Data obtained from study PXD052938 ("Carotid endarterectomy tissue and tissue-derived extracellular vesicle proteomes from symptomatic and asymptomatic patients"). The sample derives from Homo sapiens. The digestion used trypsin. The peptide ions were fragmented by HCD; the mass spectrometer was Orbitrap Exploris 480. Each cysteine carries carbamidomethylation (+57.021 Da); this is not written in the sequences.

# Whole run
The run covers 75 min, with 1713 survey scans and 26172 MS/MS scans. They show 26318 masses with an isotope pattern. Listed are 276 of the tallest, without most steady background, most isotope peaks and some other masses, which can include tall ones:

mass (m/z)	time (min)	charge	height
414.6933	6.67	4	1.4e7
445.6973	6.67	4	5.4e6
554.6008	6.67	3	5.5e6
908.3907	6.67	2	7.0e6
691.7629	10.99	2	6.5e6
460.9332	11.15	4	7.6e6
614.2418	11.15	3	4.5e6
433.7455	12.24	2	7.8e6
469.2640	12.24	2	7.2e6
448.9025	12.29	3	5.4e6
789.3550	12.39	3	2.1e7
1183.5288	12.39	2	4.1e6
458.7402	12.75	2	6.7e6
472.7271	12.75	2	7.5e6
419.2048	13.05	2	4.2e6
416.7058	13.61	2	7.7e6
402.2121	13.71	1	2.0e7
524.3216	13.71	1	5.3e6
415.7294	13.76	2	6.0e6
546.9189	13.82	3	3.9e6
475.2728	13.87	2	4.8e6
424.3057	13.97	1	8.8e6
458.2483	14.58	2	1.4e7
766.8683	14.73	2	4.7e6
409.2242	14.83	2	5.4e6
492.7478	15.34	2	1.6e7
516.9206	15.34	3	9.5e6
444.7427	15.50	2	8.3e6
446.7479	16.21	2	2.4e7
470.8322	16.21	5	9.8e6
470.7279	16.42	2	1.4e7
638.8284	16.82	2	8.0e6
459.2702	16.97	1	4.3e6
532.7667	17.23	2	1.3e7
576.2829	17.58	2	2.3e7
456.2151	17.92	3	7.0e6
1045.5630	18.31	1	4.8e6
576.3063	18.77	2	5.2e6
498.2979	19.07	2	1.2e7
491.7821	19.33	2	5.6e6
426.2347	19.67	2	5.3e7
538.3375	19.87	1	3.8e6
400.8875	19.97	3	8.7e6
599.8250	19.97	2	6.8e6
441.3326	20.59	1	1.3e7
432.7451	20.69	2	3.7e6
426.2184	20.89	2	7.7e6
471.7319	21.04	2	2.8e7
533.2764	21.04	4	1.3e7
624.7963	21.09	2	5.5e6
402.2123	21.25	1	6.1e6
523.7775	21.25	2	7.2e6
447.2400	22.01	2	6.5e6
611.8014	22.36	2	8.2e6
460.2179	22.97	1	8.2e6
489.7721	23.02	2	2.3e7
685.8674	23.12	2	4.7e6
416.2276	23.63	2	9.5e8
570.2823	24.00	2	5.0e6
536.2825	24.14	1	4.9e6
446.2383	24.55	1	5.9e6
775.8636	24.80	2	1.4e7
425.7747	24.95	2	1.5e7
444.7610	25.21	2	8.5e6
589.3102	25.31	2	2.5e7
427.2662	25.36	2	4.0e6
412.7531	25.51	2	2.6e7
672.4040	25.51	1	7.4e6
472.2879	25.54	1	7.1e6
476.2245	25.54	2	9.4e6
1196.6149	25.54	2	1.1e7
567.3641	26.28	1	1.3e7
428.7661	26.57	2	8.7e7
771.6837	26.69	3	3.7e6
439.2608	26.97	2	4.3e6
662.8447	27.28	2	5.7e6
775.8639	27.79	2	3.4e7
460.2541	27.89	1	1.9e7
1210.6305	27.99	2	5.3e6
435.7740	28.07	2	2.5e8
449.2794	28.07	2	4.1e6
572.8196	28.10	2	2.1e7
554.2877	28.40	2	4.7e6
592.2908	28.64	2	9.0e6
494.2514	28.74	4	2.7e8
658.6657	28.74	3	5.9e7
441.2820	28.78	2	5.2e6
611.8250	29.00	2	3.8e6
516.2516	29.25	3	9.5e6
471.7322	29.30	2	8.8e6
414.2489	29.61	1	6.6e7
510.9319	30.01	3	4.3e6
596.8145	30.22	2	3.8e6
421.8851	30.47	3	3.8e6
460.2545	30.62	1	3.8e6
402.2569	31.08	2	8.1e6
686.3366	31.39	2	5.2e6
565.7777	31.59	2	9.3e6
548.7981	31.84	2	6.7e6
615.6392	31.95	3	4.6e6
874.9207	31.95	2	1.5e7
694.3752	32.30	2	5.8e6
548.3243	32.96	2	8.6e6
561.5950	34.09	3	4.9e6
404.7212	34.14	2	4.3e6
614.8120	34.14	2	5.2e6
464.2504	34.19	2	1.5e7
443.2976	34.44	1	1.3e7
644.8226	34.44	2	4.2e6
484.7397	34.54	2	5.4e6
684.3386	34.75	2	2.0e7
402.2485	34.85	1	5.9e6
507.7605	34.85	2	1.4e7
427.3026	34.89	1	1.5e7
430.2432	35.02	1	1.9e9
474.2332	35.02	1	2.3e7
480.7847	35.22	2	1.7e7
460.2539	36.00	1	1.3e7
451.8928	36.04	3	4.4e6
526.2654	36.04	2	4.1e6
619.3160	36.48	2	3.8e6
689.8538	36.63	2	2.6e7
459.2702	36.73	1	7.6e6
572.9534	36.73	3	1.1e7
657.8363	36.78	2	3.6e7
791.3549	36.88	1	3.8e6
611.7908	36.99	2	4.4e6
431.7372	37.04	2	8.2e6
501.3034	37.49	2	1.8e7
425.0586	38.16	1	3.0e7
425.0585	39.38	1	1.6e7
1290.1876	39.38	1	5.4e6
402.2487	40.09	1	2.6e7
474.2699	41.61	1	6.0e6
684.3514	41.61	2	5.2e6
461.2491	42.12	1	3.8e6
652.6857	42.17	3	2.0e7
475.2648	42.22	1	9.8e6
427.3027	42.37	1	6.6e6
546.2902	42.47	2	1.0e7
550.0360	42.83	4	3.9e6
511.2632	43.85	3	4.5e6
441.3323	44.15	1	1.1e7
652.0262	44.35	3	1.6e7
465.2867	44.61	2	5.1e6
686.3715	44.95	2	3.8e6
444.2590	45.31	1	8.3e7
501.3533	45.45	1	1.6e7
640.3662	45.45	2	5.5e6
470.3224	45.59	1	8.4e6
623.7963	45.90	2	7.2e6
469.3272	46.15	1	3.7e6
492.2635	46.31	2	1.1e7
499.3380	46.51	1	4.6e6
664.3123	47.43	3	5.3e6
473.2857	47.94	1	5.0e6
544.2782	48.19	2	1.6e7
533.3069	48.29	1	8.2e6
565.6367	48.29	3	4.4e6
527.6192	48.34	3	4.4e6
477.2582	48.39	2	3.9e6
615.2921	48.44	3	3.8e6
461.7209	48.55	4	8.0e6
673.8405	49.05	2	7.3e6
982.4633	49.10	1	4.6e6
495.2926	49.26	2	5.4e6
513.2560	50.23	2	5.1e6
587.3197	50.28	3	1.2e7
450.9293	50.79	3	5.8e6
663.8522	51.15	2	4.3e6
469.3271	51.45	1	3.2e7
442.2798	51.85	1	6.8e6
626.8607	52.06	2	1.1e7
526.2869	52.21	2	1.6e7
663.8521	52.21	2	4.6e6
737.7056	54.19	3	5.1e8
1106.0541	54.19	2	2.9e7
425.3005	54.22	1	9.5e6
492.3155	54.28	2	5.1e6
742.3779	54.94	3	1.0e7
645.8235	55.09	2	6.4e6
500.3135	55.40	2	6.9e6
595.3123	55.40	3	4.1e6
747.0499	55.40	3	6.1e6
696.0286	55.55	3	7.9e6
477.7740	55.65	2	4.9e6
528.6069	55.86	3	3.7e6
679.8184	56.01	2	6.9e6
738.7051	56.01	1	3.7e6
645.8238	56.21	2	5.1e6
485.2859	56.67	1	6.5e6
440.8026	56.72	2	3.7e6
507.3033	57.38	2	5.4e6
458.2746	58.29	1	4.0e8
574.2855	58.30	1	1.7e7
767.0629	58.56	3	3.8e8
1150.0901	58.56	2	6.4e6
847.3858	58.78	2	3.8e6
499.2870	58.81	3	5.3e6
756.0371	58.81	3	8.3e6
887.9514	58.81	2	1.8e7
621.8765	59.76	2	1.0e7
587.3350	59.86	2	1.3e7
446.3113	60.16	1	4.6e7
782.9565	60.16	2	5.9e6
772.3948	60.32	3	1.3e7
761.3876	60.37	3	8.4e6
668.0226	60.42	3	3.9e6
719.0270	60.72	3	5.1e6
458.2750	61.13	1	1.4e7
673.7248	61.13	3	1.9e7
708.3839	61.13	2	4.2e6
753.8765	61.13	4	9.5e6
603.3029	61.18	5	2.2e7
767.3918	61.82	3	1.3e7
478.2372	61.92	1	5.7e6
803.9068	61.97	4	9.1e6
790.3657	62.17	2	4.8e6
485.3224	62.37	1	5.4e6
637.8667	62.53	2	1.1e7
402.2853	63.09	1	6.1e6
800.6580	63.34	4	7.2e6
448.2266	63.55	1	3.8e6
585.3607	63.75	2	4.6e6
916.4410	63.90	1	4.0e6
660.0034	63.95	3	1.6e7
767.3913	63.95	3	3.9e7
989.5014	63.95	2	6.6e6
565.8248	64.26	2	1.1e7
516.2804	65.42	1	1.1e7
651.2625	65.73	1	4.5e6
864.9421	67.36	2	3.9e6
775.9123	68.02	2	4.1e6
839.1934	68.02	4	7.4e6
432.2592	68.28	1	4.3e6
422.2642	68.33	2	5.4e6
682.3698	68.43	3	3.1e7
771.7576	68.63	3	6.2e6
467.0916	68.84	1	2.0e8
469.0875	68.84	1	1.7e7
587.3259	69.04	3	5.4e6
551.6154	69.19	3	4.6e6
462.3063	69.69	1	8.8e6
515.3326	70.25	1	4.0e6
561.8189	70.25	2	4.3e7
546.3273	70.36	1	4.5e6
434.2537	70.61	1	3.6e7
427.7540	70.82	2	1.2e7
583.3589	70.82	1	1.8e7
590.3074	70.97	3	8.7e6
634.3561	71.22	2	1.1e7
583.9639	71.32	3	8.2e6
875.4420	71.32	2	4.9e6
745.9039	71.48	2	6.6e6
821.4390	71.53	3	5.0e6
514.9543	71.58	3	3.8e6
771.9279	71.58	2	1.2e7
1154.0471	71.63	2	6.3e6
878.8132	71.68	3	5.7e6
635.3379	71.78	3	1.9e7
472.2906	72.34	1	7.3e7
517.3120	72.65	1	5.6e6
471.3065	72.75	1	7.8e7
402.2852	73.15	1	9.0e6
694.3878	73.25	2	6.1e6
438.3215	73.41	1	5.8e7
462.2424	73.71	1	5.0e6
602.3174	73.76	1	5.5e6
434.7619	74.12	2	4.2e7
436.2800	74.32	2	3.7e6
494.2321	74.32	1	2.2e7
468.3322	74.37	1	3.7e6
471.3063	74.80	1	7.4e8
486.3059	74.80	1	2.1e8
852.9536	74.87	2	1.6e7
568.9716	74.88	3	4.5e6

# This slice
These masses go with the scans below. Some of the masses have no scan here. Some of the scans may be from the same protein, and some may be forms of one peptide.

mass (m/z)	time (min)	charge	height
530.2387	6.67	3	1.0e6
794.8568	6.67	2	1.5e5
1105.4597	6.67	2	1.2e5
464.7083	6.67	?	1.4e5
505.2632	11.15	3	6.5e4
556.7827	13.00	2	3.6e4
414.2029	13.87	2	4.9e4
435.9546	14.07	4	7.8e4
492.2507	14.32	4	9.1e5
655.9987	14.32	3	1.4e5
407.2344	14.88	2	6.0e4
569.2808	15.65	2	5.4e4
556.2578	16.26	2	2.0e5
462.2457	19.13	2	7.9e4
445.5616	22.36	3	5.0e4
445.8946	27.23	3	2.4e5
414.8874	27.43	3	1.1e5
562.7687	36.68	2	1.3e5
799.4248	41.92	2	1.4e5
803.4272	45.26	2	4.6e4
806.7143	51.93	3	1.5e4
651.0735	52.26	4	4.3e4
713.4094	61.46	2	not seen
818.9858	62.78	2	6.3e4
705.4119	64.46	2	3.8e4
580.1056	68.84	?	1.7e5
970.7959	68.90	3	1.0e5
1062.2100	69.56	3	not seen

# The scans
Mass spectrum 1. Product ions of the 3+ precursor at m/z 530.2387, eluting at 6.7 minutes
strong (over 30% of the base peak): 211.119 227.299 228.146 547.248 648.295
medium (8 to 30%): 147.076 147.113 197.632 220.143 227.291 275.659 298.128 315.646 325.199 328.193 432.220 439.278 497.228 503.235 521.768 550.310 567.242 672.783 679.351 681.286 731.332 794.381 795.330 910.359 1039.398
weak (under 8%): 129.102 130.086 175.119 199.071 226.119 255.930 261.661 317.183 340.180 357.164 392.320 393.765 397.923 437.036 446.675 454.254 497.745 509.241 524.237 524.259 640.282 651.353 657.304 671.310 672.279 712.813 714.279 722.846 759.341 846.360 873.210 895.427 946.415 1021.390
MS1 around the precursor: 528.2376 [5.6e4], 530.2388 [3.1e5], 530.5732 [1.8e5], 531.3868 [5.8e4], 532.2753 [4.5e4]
Proposed peptides:
  ARPPQEDM[Oxidation]TDREQ | 0.99
Labelled peaks:
b2-NH3	211.119
y5	648.295
b2	228.146
y4	547.248
b5	550.310
b7	794.381
y11(2+)	681.286
b6	679.351
internal PPQED	567.242
y3	432.220
b5(2+)	275.659
b3	325.199
y6	795.330
y7	910.359
y8	1039.398
y6-CH4SO	731.332
y5-H2O(2+)	315.646
y1	147.076
y11-H2O(2+) 13C	672.783
y12(2+)	759.341
y8-H2O	1021.390
precursor-H2O(3+)	524.237
b11(2+)	657.304
b12-H2O(2+)	712.813
y11-H2O(2+)	672.279
y7-H2O(2+)	446.675
internal PPQEDM[Oxidation]	714.279
y7-CH4SO	846.360
b6(2+)	340.180
internal PQ	226.119

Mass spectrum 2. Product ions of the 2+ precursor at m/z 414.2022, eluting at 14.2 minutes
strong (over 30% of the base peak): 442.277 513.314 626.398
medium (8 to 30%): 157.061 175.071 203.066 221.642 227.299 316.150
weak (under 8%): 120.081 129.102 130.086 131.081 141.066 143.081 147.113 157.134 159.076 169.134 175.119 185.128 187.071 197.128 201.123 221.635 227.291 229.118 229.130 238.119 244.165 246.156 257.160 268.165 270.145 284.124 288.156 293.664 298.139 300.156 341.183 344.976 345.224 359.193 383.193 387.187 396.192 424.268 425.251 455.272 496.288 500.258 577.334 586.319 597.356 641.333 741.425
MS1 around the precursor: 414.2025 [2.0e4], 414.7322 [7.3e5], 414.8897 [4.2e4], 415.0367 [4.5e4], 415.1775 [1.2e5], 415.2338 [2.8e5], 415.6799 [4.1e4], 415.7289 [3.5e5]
Proposed peptides:
  GEM[Oxidation]VTFK | 0.85
Labelled peaks:
y5	641.333
a2	159.076
y1	147.113
immonium F	120.081
y1-H2O	129.102
y5-CH4SO	577.334
b2	187.071
y1-NH3	130.086

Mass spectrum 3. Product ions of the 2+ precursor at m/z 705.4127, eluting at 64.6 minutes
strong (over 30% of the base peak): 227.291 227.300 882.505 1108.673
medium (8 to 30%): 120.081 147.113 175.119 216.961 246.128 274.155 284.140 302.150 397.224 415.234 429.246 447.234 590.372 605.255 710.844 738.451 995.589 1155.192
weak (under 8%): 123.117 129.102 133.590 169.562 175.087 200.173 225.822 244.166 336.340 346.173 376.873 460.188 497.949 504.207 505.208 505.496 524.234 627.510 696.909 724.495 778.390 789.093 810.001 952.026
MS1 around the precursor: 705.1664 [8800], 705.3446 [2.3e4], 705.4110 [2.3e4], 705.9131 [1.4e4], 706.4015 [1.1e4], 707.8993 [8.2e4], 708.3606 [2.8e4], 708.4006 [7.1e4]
Proposed peptides:
  W[Oxidation]VLIGSPLVGQPK | 0.75
Labelled peaks:
b8	882.505
y11	1108.673
a2	274.155
b2	302.150
y10	995.589
y7	738.451
b2-H2O	284.140
b3-H2O	397.224
b3	415.234
y4	429.246
y1	147.113
a1	175.087
y2	244.166
y1-H2O	129.102

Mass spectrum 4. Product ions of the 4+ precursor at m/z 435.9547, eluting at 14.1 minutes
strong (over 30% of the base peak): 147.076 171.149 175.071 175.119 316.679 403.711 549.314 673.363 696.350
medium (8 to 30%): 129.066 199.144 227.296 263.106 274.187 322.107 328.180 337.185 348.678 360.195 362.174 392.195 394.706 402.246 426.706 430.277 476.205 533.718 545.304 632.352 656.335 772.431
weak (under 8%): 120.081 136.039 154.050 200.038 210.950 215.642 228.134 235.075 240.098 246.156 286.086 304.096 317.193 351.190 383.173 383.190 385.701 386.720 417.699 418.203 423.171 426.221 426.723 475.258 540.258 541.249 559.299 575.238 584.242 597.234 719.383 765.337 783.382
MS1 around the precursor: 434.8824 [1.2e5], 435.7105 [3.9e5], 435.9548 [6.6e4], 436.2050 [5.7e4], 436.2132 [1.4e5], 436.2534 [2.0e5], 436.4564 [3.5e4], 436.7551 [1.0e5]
Proposed peptides:
  VM[Dioxidation]VIVTDGESHDNHR | 0.40
Labelled peaks:
y1	175.119
b3	362.174
y8(2+)	476.205
y9(2+)	533.718
b2	263.106
y10(2+)	584.242
b4	475.258
y6(2+)	383.173
y4	541.249
y10-H2O(2+)	575.238
y3	426.221
y6	765.337

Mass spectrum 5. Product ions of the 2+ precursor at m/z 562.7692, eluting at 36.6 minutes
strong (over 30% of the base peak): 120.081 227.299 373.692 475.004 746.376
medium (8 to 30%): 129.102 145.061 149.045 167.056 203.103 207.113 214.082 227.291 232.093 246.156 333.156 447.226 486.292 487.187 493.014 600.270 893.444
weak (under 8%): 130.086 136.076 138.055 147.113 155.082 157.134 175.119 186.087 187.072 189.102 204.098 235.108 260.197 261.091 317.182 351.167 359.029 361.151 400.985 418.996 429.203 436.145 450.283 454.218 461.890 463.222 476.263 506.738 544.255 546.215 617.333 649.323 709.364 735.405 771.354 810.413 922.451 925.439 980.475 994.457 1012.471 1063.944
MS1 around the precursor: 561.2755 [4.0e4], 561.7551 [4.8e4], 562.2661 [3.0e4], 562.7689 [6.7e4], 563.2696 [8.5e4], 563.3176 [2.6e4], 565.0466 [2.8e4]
Proposed peptides:
  SGSFPM[Dioxidation]PELK | 0.90
Labelled peaks:
y6	746.376
immonium F	120.081
y6(2+)	373.692
b3	232.093
y4	486.292
b3-H2O	214.082
internal SF-CO	207.113
y7(2+)	447.226
y7	893.444
b2	145.061
internal PM[Dioxidation]PE	487.187
internal PM[Dioxidation]PEL	600.270
y1-H2O	129.102
b4-H2O	361.151
internal PM[Dioxidation]	261.091
y5	649.323
y2	260.197
y1	147.113
y8	980.475
y1-NH3	130.086
a3	204.098
internal SF	235.108

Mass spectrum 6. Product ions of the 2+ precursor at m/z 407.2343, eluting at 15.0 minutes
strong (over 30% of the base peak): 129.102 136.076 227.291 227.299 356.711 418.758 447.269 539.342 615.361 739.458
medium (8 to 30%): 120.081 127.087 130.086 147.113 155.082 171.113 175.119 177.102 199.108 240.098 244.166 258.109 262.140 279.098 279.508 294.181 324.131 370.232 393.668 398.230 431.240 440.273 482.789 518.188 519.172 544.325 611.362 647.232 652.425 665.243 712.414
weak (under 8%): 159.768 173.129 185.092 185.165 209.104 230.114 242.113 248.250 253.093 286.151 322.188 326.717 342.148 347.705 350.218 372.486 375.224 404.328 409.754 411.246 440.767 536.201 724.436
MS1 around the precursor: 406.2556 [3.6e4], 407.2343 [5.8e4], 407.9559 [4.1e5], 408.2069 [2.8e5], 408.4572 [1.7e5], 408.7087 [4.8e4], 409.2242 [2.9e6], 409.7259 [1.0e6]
Proposed peptides:
  TPALHFK | 0.99
Labelled peaks:
y6(2+)	356.711
y1-H2O	129.102
y5	615.361
y1	147.113
y6	712.414
immonium F	120.081
y1-NH3	130.086
a2	171.113
y4	544.325
b2	199.108
y2	294.181
precursor-H2O(2+)	398.230
y3	431.240
internal ALH	322.188
Apparently also in the isolation window: QEYDEAGPSIVHRK/4 at m/z 407.96, with b2 258.109, y3 440.273, b4 536.201, y4 539.342, y5 652.425, b5 665.243, y6 739.458

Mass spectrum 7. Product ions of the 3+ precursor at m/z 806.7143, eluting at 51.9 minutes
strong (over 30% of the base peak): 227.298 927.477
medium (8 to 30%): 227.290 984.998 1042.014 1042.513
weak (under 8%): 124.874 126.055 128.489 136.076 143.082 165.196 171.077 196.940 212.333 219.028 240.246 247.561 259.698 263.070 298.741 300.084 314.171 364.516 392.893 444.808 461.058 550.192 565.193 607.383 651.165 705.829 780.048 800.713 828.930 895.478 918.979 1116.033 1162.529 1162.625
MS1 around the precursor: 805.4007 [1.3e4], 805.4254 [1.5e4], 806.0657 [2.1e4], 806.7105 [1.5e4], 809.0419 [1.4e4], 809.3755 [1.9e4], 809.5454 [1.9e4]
Proposed peptides:
  STM[Oxidation]DNPTTTQYASLM[Oxidation]HSFILK | 0.40
Labelled peaks:
y16(2+)	927.477
y18(2+) 13C	1042.513
y18(2+)	1042.014
y10	1162.625
b5	565.193
immonium Y	136.076
y16-CH4SO(2+)	895.478
precursor-H2O(3+)	800.713
y5	607.383
b2-H2O	171.077

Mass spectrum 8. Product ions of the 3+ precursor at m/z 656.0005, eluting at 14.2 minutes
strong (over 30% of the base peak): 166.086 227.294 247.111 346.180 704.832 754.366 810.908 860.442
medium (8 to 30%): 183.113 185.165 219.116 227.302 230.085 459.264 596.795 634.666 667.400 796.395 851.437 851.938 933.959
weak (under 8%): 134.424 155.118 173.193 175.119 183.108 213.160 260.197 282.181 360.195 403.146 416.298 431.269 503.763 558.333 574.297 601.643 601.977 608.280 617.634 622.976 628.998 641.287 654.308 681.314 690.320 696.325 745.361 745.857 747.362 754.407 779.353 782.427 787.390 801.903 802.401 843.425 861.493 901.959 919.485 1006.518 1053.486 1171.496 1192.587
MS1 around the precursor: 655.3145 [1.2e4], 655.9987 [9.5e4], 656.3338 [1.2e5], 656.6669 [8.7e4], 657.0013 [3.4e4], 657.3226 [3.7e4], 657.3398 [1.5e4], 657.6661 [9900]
Proposed peptides:
  VM[Oxidation]VIVTDGESHDNHRLK | 0.99
Labelled peaks:
y15(2+)	860.442
b2	247.111
y14(2+)	810.908
y13(2+)	754.366
y12(2+)	704.832
b3	346.180
precursor-CH4SO(3+)	634.666
y10(2+)	596.795
b2-CH4SO	183.113
a2	219.116
y15-H2O(2+) 13C	851.938
b4	459.264
y16(2+)	933.959
internal VI-CO	185.165
y5	667.400
y15-H2O(2+)	851.437
y16(3+)	622.976
y8(2+)	503.763
y13-NH3(2+)	745.857
internal VI	213.160
y8	1006.518
y14-NH3(2+)	802.401
y13-H2O(2+)	745.361
y11(2+)	654.308
y12-NH3(2+)	696.325
y14-H2O(2+)	801.903
internal M[Oxidation]VI	360.195
y6	782.427
y16-CH4SO(2+)	901.959
y7	919.485
y3	416.298
b3-CH4SO	282.181
y2	260.197
b12-H2O(2+)	641.287
a4	431.269
y10	1192.587
b5	558.333
internal TDGE	403.146

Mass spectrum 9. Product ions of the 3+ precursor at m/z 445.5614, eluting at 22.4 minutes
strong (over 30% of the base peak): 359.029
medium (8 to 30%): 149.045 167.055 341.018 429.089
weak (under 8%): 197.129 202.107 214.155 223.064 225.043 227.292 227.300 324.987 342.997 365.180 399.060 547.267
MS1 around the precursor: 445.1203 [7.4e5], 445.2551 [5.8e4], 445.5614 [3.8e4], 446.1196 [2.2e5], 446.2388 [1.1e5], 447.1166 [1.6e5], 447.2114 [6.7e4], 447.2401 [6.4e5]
Proposed peptides:
  QIPFDTTNN[Deamidated]RK | 0.10
  QIPFDTTN[Deamidated]NRK | 0.10
  QIPFDTTNNR[Deamidated]K | 0.05
The fragments leave the site open.
Labelled peaks for the first candidate:
y9(2+)	547.267
a2	214.155
y9(3+)	365.180

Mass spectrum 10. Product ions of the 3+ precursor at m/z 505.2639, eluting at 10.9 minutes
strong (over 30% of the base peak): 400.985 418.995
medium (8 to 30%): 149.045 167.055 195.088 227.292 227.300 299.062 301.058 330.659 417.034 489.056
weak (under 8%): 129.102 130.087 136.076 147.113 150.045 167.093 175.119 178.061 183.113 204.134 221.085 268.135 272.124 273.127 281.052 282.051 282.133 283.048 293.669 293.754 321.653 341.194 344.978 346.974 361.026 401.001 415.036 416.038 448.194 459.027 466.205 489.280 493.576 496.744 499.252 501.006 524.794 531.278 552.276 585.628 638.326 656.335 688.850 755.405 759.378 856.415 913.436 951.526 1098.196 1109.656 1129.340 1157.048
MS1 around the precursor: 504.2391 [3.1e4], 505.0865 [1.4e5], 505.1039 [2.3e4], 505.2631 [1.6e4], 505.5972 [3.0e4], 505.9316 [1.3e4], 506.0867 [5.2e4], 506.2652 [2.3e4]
Proposed peptides:
  GHPSSPPVVDTVHGK | 0.99
Labelled peaks:
b2	195.088
b7(2+)	330.659
y6	656.335
y7	755.405
y3	341.194
b5	466.205
b6(2+)	282.133
b8	759.378
y6-H2O	638.326
y2	204.134
y10(2+)	524.794
b6-H2O(2+)	273.127
b5-H2O	448.194
y1-H2O	129.102
b7-H2O(2+)	321.653
y1-NH3	130.087
y1	147.113
a2	167.093
y9	951.526

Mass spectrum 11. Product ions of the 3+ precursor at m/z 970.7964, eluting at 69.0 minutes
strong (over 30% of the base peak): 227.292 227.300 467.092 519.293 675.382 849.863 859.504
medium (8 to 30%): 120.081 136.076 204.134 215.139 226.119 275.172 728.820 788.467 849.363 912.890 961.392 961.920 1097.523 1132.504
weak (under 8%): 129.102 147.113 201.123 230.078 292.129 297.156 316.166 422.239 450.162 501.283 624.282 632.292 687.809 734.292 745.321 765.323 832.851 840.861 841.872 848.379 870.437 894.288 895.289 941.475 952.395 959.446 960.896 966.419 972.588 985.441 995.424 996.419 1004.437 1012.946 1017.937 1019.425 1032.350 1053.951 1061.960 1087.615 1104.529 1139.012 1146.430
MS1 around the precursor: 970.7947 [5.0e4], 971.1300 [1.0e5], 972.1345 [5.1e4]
Proposed peptides:
  FGSAM[Oxidation]AH[Oxidation]LGDLNQDGYNDIAIGVPFAGK | 0.70
Labelled peaks:
y5	519.293
y7	675.382
y9	859.504
y8	788.467
y3	275.172
immonium Y	136.076
y2	204.134
b18-NH3(2+)	961.392
immonium F	120.081
b11	1132.504
internal PFA	316.166
b18-H2O(2+)	960.896
b10	1019.425
internal DGYN	450.162
y11	1087.615
b15-NH3(2+)	765.323
y10	972.588
b3	292.129
y4	422.239
y1	147.113
b7	734.292
internal ND	230.078
b20(2+)	1061.960
b13(2+)	687.809
y1-H2O	129.102
b14(2+)	745.321
b19-NH3(2+)	1017.937

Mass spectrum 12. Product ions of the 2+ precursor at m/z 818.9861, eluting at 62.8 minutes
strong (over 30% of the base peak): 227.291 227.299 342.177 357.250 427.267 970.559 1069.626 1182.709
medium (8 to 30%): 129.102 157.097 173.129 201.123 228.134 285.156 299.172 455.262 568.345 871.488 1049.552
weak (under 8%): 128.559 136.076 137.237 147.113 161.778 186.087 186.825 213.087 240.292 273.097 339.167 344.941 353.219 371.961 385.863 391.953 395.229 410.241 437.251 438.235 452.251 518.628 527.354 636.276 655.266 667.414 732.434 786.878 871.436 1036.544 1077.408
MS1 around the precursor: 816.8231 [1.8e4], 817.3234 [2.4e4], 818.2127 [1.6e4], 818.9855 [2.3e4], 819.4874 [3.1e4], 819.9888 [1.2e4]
Proposed peptides:
  GVQGIIVVNTEGIPIK | 0.99
Labelled peaks:
y11	1182.709
y10	1069.626
y3	357.250
b4	342.177
y9	970.559
a5	427.267
b5	455.262
a2	129.102
y8	871.488
b3	285.156
internal VQ	228.134
b2	157.097
b6	568.345
internal QGI	299.172
y1	147.113
b7	667.414
y5	527.354
b5-NH3	438.235
b5-H2O	437.251
internal QG	186.087
y14-NH3(2+)	732.434

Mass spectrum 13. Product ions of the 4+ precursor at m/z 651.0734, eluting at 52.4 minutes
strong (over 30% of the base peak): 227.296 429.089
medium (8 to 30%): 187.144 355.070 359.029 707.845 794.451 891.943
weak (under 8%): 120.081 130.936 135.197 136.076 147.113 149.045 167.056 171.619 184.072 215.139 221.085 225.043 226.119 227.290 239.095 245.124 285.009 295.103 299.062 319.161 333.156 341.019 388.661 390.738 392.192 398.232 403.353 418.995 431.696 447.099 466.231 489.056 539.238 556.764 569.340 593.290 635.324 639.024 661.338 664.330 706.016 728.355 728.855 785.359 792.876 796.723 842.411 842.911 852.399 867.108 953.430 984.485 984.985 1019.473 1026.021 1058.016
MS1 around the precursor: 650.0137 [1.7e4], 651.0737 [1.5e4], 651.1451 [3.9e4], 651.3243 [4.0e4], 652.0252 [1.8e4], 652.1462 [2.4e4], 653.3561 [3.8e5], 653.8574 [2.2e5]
Proposed peptides:
  TLGSGAFGQVVEATAHGLSHSQATM[Oxidation]K | 0.90
Labelled peaks:
a2	187.144
y17(2+)	891.943
y19(2+) 13C	984.985
y16(2+) 13C	842.911
y15(2+)	792.876
immonium F	120.081
y20(2+)	1058.016
b2	215.139
y14(2+) 13C	728.855
y4	466.231
y19(2+)	984.485
y16(2+)	842.411
y20-CH4SO(2+)	1026.021
y14(2+)	728.355
y1	147.113

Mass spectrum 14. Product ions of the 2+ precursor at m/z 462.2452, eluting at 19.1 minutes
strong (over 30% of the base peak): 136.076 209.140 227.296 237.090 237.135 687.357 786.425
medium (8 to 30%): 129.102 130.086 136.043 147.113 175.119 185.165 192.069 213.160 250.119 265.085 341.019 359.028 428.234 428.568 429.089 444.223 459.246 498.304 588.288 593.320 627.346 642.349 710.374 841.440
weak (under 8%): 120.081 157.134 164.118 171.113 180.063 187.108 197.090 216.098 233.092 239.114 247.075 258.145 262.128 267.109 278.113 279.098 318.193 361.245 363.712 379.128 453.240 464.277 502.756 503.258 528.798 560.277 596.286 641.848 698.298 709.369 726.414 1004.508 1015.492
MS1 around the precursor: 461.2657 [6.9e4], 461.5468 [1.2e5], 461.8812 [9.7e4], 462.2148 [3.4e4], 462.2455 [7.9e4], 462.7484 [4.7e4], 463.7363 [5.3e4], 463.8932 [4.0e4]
Proposed peptides:
  HVVEFHR | 0.99
Labelled peaks:
y5	687.357
a2	209.140
b2	237.135
y6	786.425
y1	175.119
y3	459.246
y4	588.288
immonium F	120.081
b3-H2O	318.193
precursor-H2O(2+)	453.240

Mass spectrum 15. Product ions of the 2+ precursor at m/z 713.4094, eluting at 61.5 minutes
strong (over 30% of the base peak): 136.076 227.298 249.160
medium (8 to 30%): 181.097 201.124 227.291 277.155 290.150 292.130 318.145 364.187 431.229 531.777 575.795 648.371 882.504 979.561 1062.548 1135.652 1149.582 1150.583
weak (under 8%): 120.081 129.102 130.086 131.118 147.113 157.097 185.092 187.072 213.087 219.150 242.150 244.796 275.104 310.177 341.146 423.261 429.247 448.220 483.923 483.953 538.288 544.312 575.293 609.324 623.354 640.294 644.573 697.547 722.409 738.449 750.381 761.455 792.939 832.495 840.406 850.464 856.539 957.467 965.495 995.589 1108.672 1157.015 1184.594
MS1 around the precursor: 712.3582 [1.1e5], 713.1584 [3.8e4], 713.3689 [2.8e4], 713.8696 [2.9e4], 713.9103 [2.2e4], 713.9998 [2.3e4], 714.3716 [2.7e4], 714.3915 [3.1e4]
Proposed peptides:
  W[Dioxidation]VLIGSPLVGQPK | 0.40
Labelled peaks:
a2	290.150
b2	318.145
y9	882.504
b9-H2O	979.561
b3	431.229
y1	147.113
y10	995.589
y11	1108.672
y1-H2O	129.102
b4	544.312
y7	738.449
y1-NH3	130.086
y4	429.247

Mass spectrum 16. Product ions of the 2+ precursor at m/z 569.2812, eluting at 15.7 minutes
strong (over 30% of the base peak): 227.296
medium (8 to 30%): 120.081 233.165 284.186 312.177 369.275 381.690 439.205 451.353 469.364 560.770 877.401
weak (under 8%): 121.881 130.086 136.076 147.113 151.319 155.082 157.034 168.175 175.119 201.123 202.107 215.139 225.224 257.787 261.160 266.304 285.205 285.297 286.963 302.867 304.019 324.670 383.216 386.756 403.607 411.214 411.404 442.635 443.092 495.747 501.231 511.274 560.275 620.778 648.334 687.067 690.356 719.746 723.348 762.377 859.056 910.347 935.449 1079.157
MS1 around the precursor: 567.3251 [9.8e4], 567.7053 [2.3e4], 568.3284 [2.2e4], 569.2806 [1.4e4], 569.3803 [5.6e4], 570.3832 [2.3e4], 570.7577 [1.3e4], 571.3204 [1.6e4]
Proposed peptides:
  FLDNHQAHR | 0.99
Labelled peaks:
y7	877.401
a2	233.165
y7(2+)	439.205
precursor-NH3(2+)	560.770
immonium F	120.081
y2	312.177
y6(2+)	381.690
y1	175.119
y6	762.377
y4	511.274
y8(2+)	495.747
y3	383.216
y5	648.334
precursor-H2O(2+)	560.275
y5(2+)	324.670
b2	261.160

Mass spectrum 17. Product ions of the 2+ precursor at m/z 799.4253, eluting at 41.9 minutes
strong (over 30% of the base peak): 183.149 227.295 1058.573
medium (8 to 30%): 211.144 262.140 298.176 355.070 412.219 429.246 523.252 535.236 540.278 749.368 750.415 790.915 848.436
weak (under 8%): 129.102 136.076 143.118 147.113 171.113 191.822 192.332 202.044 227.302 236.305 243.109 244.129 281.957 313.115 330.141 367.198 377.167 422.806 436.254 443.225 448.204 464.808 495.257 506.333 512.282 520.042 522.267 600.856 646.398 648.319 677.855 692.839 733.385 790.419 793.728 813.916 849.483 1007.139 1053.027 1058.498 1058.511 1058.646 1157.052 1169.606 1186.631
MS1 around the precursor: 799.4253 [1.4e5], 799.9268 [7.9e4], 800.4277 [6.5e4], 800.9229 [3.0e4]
Proposed peptides:
  PLSNQPIVTISADDK | 0.99
Labelled peaks:
y10	1058.573
a2	183.149
b5	540.278
y5	535.236
y7	749.368
b2	211.144
y8	848.436
b3	298.176
precursor-NH3(2+)	790.915
b4	412.219
y2	262.140
b5-NH3	523.252
b7	750.415
y11	1186.631
b8	849.483
y1	147.113
y11-NH3	1169.606
internal NQ	243.109
y4	448.204
internal LSNQ	443.225
internal SNQ	330.141
precursor-H2O(2+)	790.419
b7-NH3	733.385
y3	377.167
a5	512.282
b5-H2O	522.267
y1-H2O	129.102
y6	648.319
y2-H2O	244.129

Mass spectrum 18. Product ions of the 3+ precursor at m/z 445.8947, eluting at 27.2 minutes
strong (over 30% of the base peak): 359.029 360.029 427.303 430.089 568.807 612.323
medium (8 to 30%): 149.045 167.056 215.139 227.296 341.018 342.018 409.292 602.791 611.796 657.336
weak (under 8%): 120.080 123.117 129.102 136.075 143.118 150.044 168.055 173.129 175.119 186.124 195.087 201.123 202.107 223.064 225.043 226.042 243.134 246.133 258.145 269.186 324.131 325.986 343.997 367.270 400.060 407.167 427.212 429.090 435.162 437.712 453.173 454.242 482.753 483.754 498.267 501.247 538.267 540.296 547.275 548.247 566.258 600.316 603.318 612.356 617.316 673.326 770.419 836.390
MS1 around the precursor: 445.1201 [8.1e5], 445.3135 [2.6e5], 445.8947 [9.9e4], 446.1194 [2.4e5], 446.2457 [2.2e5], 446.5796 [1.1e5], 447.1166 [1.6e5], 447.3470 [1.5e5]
Proposed peptides:
  IEEGHIGVYYR | 0.90
Labelled peaks:
y5	657.336
y10(2+)	611.796
a2	215.139
y10-H2O(2+)	602.791
y6	770.419
y1	175.119
y9-H2O(2+)	538.267
y3	501.247
y9(2+)	547.275
y8(2+)	482.753
immonium Y	136.075
b2	243.134
y4	600.316
b5	566.258
y7(2+)	454.242
b5-H2O	548.247

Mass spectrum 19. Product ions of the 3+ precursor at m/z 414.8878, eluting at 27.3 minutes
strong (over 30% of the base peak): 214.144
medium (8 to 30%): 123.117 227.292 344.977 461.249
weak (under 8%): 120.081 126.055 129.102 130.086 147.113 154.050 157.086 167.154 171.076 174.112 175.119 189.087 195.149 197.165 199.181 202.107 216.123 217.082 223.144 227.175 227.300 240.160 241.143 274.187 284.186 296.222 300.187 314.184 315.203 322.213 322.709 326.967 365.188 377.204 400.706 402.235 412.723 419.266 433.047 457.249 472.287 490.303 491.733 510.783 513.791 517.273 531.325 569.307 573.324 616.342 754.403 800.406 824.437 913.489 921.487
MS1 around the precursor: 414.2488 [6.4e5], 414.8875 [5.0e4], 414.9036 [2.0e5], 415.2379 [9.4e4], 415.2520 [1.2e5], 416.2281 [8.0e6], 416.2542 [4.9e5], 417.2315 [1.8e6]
Proposed peptides:
  SEILAHW[Trp->Kynurenin]SPAK | 0.40
Labelled peaks:
a2	189.087
y9(2+)	513.791
b2	217.082
y8(2+)	457.249
y7(2+)	400.706
y7	800.406
y1	147.113
y3	315.203
y1-H2O	129.102
y10-H2O(2+)	569.307
y1-NH3	130.086
y4	402.235
y8	913.489
y6(2+)	365.188

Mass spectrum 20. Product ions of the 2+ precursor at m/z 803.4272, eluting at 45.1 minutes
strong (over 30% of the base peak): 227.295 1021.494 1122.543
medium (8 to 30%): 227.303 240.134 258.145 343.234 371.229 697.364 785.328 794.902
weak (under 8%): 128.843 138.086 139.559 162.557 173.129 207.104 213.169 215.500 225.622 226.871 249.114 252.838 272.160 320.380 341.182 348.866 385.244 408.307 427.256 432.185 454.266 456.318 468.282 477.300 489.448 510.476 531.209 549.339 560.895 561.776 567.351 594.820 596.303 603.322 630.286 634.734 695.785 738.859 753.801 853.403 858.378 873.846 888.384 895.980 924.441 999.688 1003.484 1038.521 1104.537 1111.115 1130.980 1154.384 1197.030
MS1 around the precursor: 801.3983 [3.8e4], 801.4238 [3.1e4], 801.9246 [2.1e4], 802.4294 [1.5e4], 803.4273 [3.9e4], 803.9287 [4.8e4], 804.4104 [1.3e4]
Proposed peptides:
  VSALLTPAEQTGTW[Trp->Kynurenin]K | 0.65
Labelled peaks:
y9	1021.494
y10	1122.543
b3-H2O	240.134
b4	371.229
a4	343.234
b3	258.145
internal SALL	385.244
internal SAL	272.160
b6-H2O	567.351
y5	596.303
y9-H2O	1003.484
y8	924.441
y10(2+)	561.776
y7	853.403
y10-H2O	1104.537

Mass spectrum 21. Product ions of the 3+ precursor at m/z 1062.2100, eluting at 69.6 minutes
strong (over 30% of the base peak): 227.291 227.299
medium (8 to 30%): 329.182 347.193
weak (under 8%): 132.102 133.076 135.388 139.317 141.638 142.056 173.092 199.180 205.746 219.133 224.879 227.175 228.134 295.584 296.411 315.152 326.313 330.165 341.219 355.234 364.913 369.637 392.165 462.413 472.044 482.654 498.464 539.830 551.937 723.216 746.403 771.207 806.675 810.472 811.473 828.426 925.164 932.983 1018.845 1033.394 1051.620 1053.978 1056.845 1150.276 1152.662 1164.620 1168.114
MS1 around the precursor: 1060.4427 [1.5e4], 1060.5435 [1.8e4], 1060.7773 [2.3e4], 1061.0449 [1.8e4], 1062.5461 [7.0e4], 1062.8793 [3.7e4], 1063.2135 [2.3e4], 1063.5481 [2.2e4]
Proposed peptides:
  IIGAVDQIQLTQAQLEERQAEM[Oxidation]EGAVQSI | 0.90
Labelled peaks:
y3-H2O	329.182
y3	347.193
a2	199.180
y2	219.133
b21(2+)	1168.114
b4	355.234
b11	1152.662
b10	1051.620
y3-NH3	330.165
b2	227.175
b8	810.472
y1	132.102

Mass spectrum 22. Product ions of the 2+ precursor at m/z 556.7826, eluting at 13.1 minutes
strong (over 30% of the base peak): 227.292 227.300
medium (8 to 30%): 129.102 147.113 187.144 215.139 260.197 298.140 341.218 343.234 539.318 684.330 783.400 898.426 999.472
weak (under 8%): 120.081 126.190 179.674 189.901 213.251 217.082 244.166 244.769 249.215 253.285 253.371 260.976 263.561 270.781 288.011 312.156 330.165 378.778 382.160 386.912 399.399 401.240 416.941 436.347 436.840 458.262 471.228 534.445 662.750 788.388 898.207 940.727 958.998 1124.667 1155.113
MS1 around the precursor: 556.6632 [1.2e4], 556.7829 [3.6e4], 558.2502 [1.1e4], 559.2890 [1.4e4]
Proposed peptides:
  LTDVNDNPPK | 0.99
Labelled peaks:
y8	898.426
y3	341.218
a2	187.144
y6	684.330
y9	999.472
y1	147.113
y7	783.400
b2	215.139
y1-H2O	129.102
y2	244.166
b3	330.165
b3-H2O	312.156

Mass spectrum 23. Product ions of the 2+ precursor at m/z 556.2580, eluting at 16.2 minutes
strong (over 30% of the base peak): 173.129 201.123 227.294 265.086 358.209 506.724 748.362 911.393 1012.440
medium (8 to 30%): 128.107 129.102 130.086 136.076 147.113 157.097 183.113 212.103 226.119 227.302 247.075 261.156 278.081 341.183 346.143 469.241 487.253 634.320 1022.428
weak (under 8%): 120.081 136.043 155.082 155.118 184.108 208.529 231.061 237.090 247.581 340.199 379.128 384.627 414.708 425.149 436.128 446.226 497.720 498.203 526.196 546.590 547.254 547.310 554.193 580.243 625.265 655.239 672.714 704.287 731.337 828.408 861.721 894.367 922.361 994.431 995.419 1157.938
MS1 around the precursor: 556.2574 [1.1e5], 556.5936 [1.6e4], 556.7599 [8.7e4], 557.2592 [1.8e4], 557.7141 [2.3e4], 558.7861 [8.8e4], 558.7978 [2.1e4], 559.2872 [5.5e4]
Proposed peptides:
  VTM[Dioxidation]NFEPNK | 0.90
Labelled peaks:
y3	358.209
y7	911.393
y8	1012.440
a2	173.129
y6	748.362
b2	201.123
y8(2+)	506.724
internal TM[Dioxidation]	265.086
internal PN	212.103
y1-H2O	129.102
y5	634.320
y3-NH3	341.183
b3-H2O	346.143
y4	487.253
b2-H2O	183.113
y4-H2O	469.241
y1	147.113
internal TM[Dioxidation]-H2O	247.075
internal M[Dioxidation]N	278.081
y2	261.156
y1-NH3	130.086
y8-H2O	994.431
precursor-H2O(2+)	547.254
internal TM[Dioxidation]N	379.128
internal PN-CO	184.108
internal M[Dioxidation]NF	425.149
internal M[Dioxidation]NFE	554.193
b5	625.265
immonium F	120.081
y6-NH3	731.337
internal TM[Dioxidation]-CO	237.090
y3-H2O	340.199
internal TM[Dioxidation]NF	526.196
y8-NH3	995.419
y7-NH3	894.367
y8-H2O(2+)	497.720

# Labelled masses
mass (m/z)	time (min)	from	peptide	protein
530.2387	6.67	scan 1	ARPPQEDM[Oxidation]TDREQ	ITGA8
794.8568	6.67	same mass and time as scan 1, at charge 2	ARPPQEDM[Oxidation]TDREQ	ITGA8
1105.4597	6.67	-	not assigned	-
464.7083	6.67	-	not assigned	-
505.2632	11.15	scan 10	GHPSSPPVVDTVHGK	CES1
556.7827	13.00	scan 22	LTDVNDNPPK	CDH11 (or a close relative)
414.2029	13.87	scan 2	GEM[Oxidation]VTFK	ITGA1
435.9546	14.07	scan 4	VM[Dioxidation]VIVTDGESHDNHR (only a guess)	ITGA1, if the peptide is right
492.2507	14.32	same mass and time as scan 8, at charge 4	VM[Oxidation]VIVTDGESHDNHRLK	ITGA1
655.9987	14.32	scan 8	VM[Oxidation]VIVTDGESHDNHRLK	ITGA1
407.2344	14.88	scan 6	TPALHFK	APOB
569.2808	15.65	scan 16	FLDNHQAHR	ITGA8
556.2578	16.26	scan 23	VTM[Dioxidation]NFEPNK	ITGA1
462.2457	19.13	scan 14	HVVEFHR	ITGA8
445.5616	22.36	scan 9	QIPFDTTNN[Deamidated]RK (only a guess)	ITGA8, if the peptide is right
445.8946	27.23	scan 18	IEEGHIGVYYR	ERLIN2
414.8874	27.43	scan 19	SEILAHW[Trp->Kynurenin]SPAK (only a guess)	APOB, if the peptide is right
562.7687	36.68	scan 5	SGSFPM[Dioxidation]PELK	ITGA1
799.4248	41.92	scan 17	PLSNQPIVTISADDK	CDH11
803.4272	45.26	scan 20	VSALLTPAEQTGTW[Trp->Kynurenin]K (uncertain)	APOB, if the peptide is right
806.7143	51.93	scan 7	STM[Oxidation]DNPTTTQYASLM[Oxidation]HSFILK (only a guess)	DYNLRB1, if the peptide is right
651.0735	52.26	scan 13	TLGSGAFGQVVEATAHGLSHSQATM[Oxidation]K	PDGFRB
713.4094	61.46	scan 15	W[Dioxidation]VLIGSPLVGQPK (only a guess)	ITGA1, if the peptide is right
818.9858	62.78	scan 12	GVQGIIVVNTEGIPIK	DYNLRB1
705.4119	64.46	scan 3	W[Oxidation]VLIGSPLVGQPK (uncertain)	ITGA1, if the peptide is right
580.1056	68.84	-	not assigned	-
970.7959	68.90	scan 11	FGSAM[Oxidation]AH[Oxidation]LGDLNQDGYNDIAIGVPFAGK (uncertain)	ITGA8, if the peptide is right
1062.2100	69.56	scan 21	IIGAVDQIQLTQAQLEERQAEM[Oxidation]EGAVQSI	CAVIN1

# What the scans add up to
- Scans 1, 14 and 16: 3 peptides of Integrin alpha-8 (ITGA8, P53708). These scans cover residues 558-566, 909-915 and 1042-1054 of its 1063 residues. Scans 9 and 11 may belong here too.
- Scans 2, 5, 8 and 23: 4 peptides of Integrin alpha-1 (ITGA1, P56199). These scans cover residues 275-291, 672-680, 896-902 and 992-1001 of its 1179 residues. Scans 3, 4 and 15 may belong here too.
- Scans 17 and 22: 2 peptides of Cadherin-11 (CDH11, P55287). These scans cover residues 258-267 and 504-518 of its 796 residues. 1 of the peptides could also come from a close relative.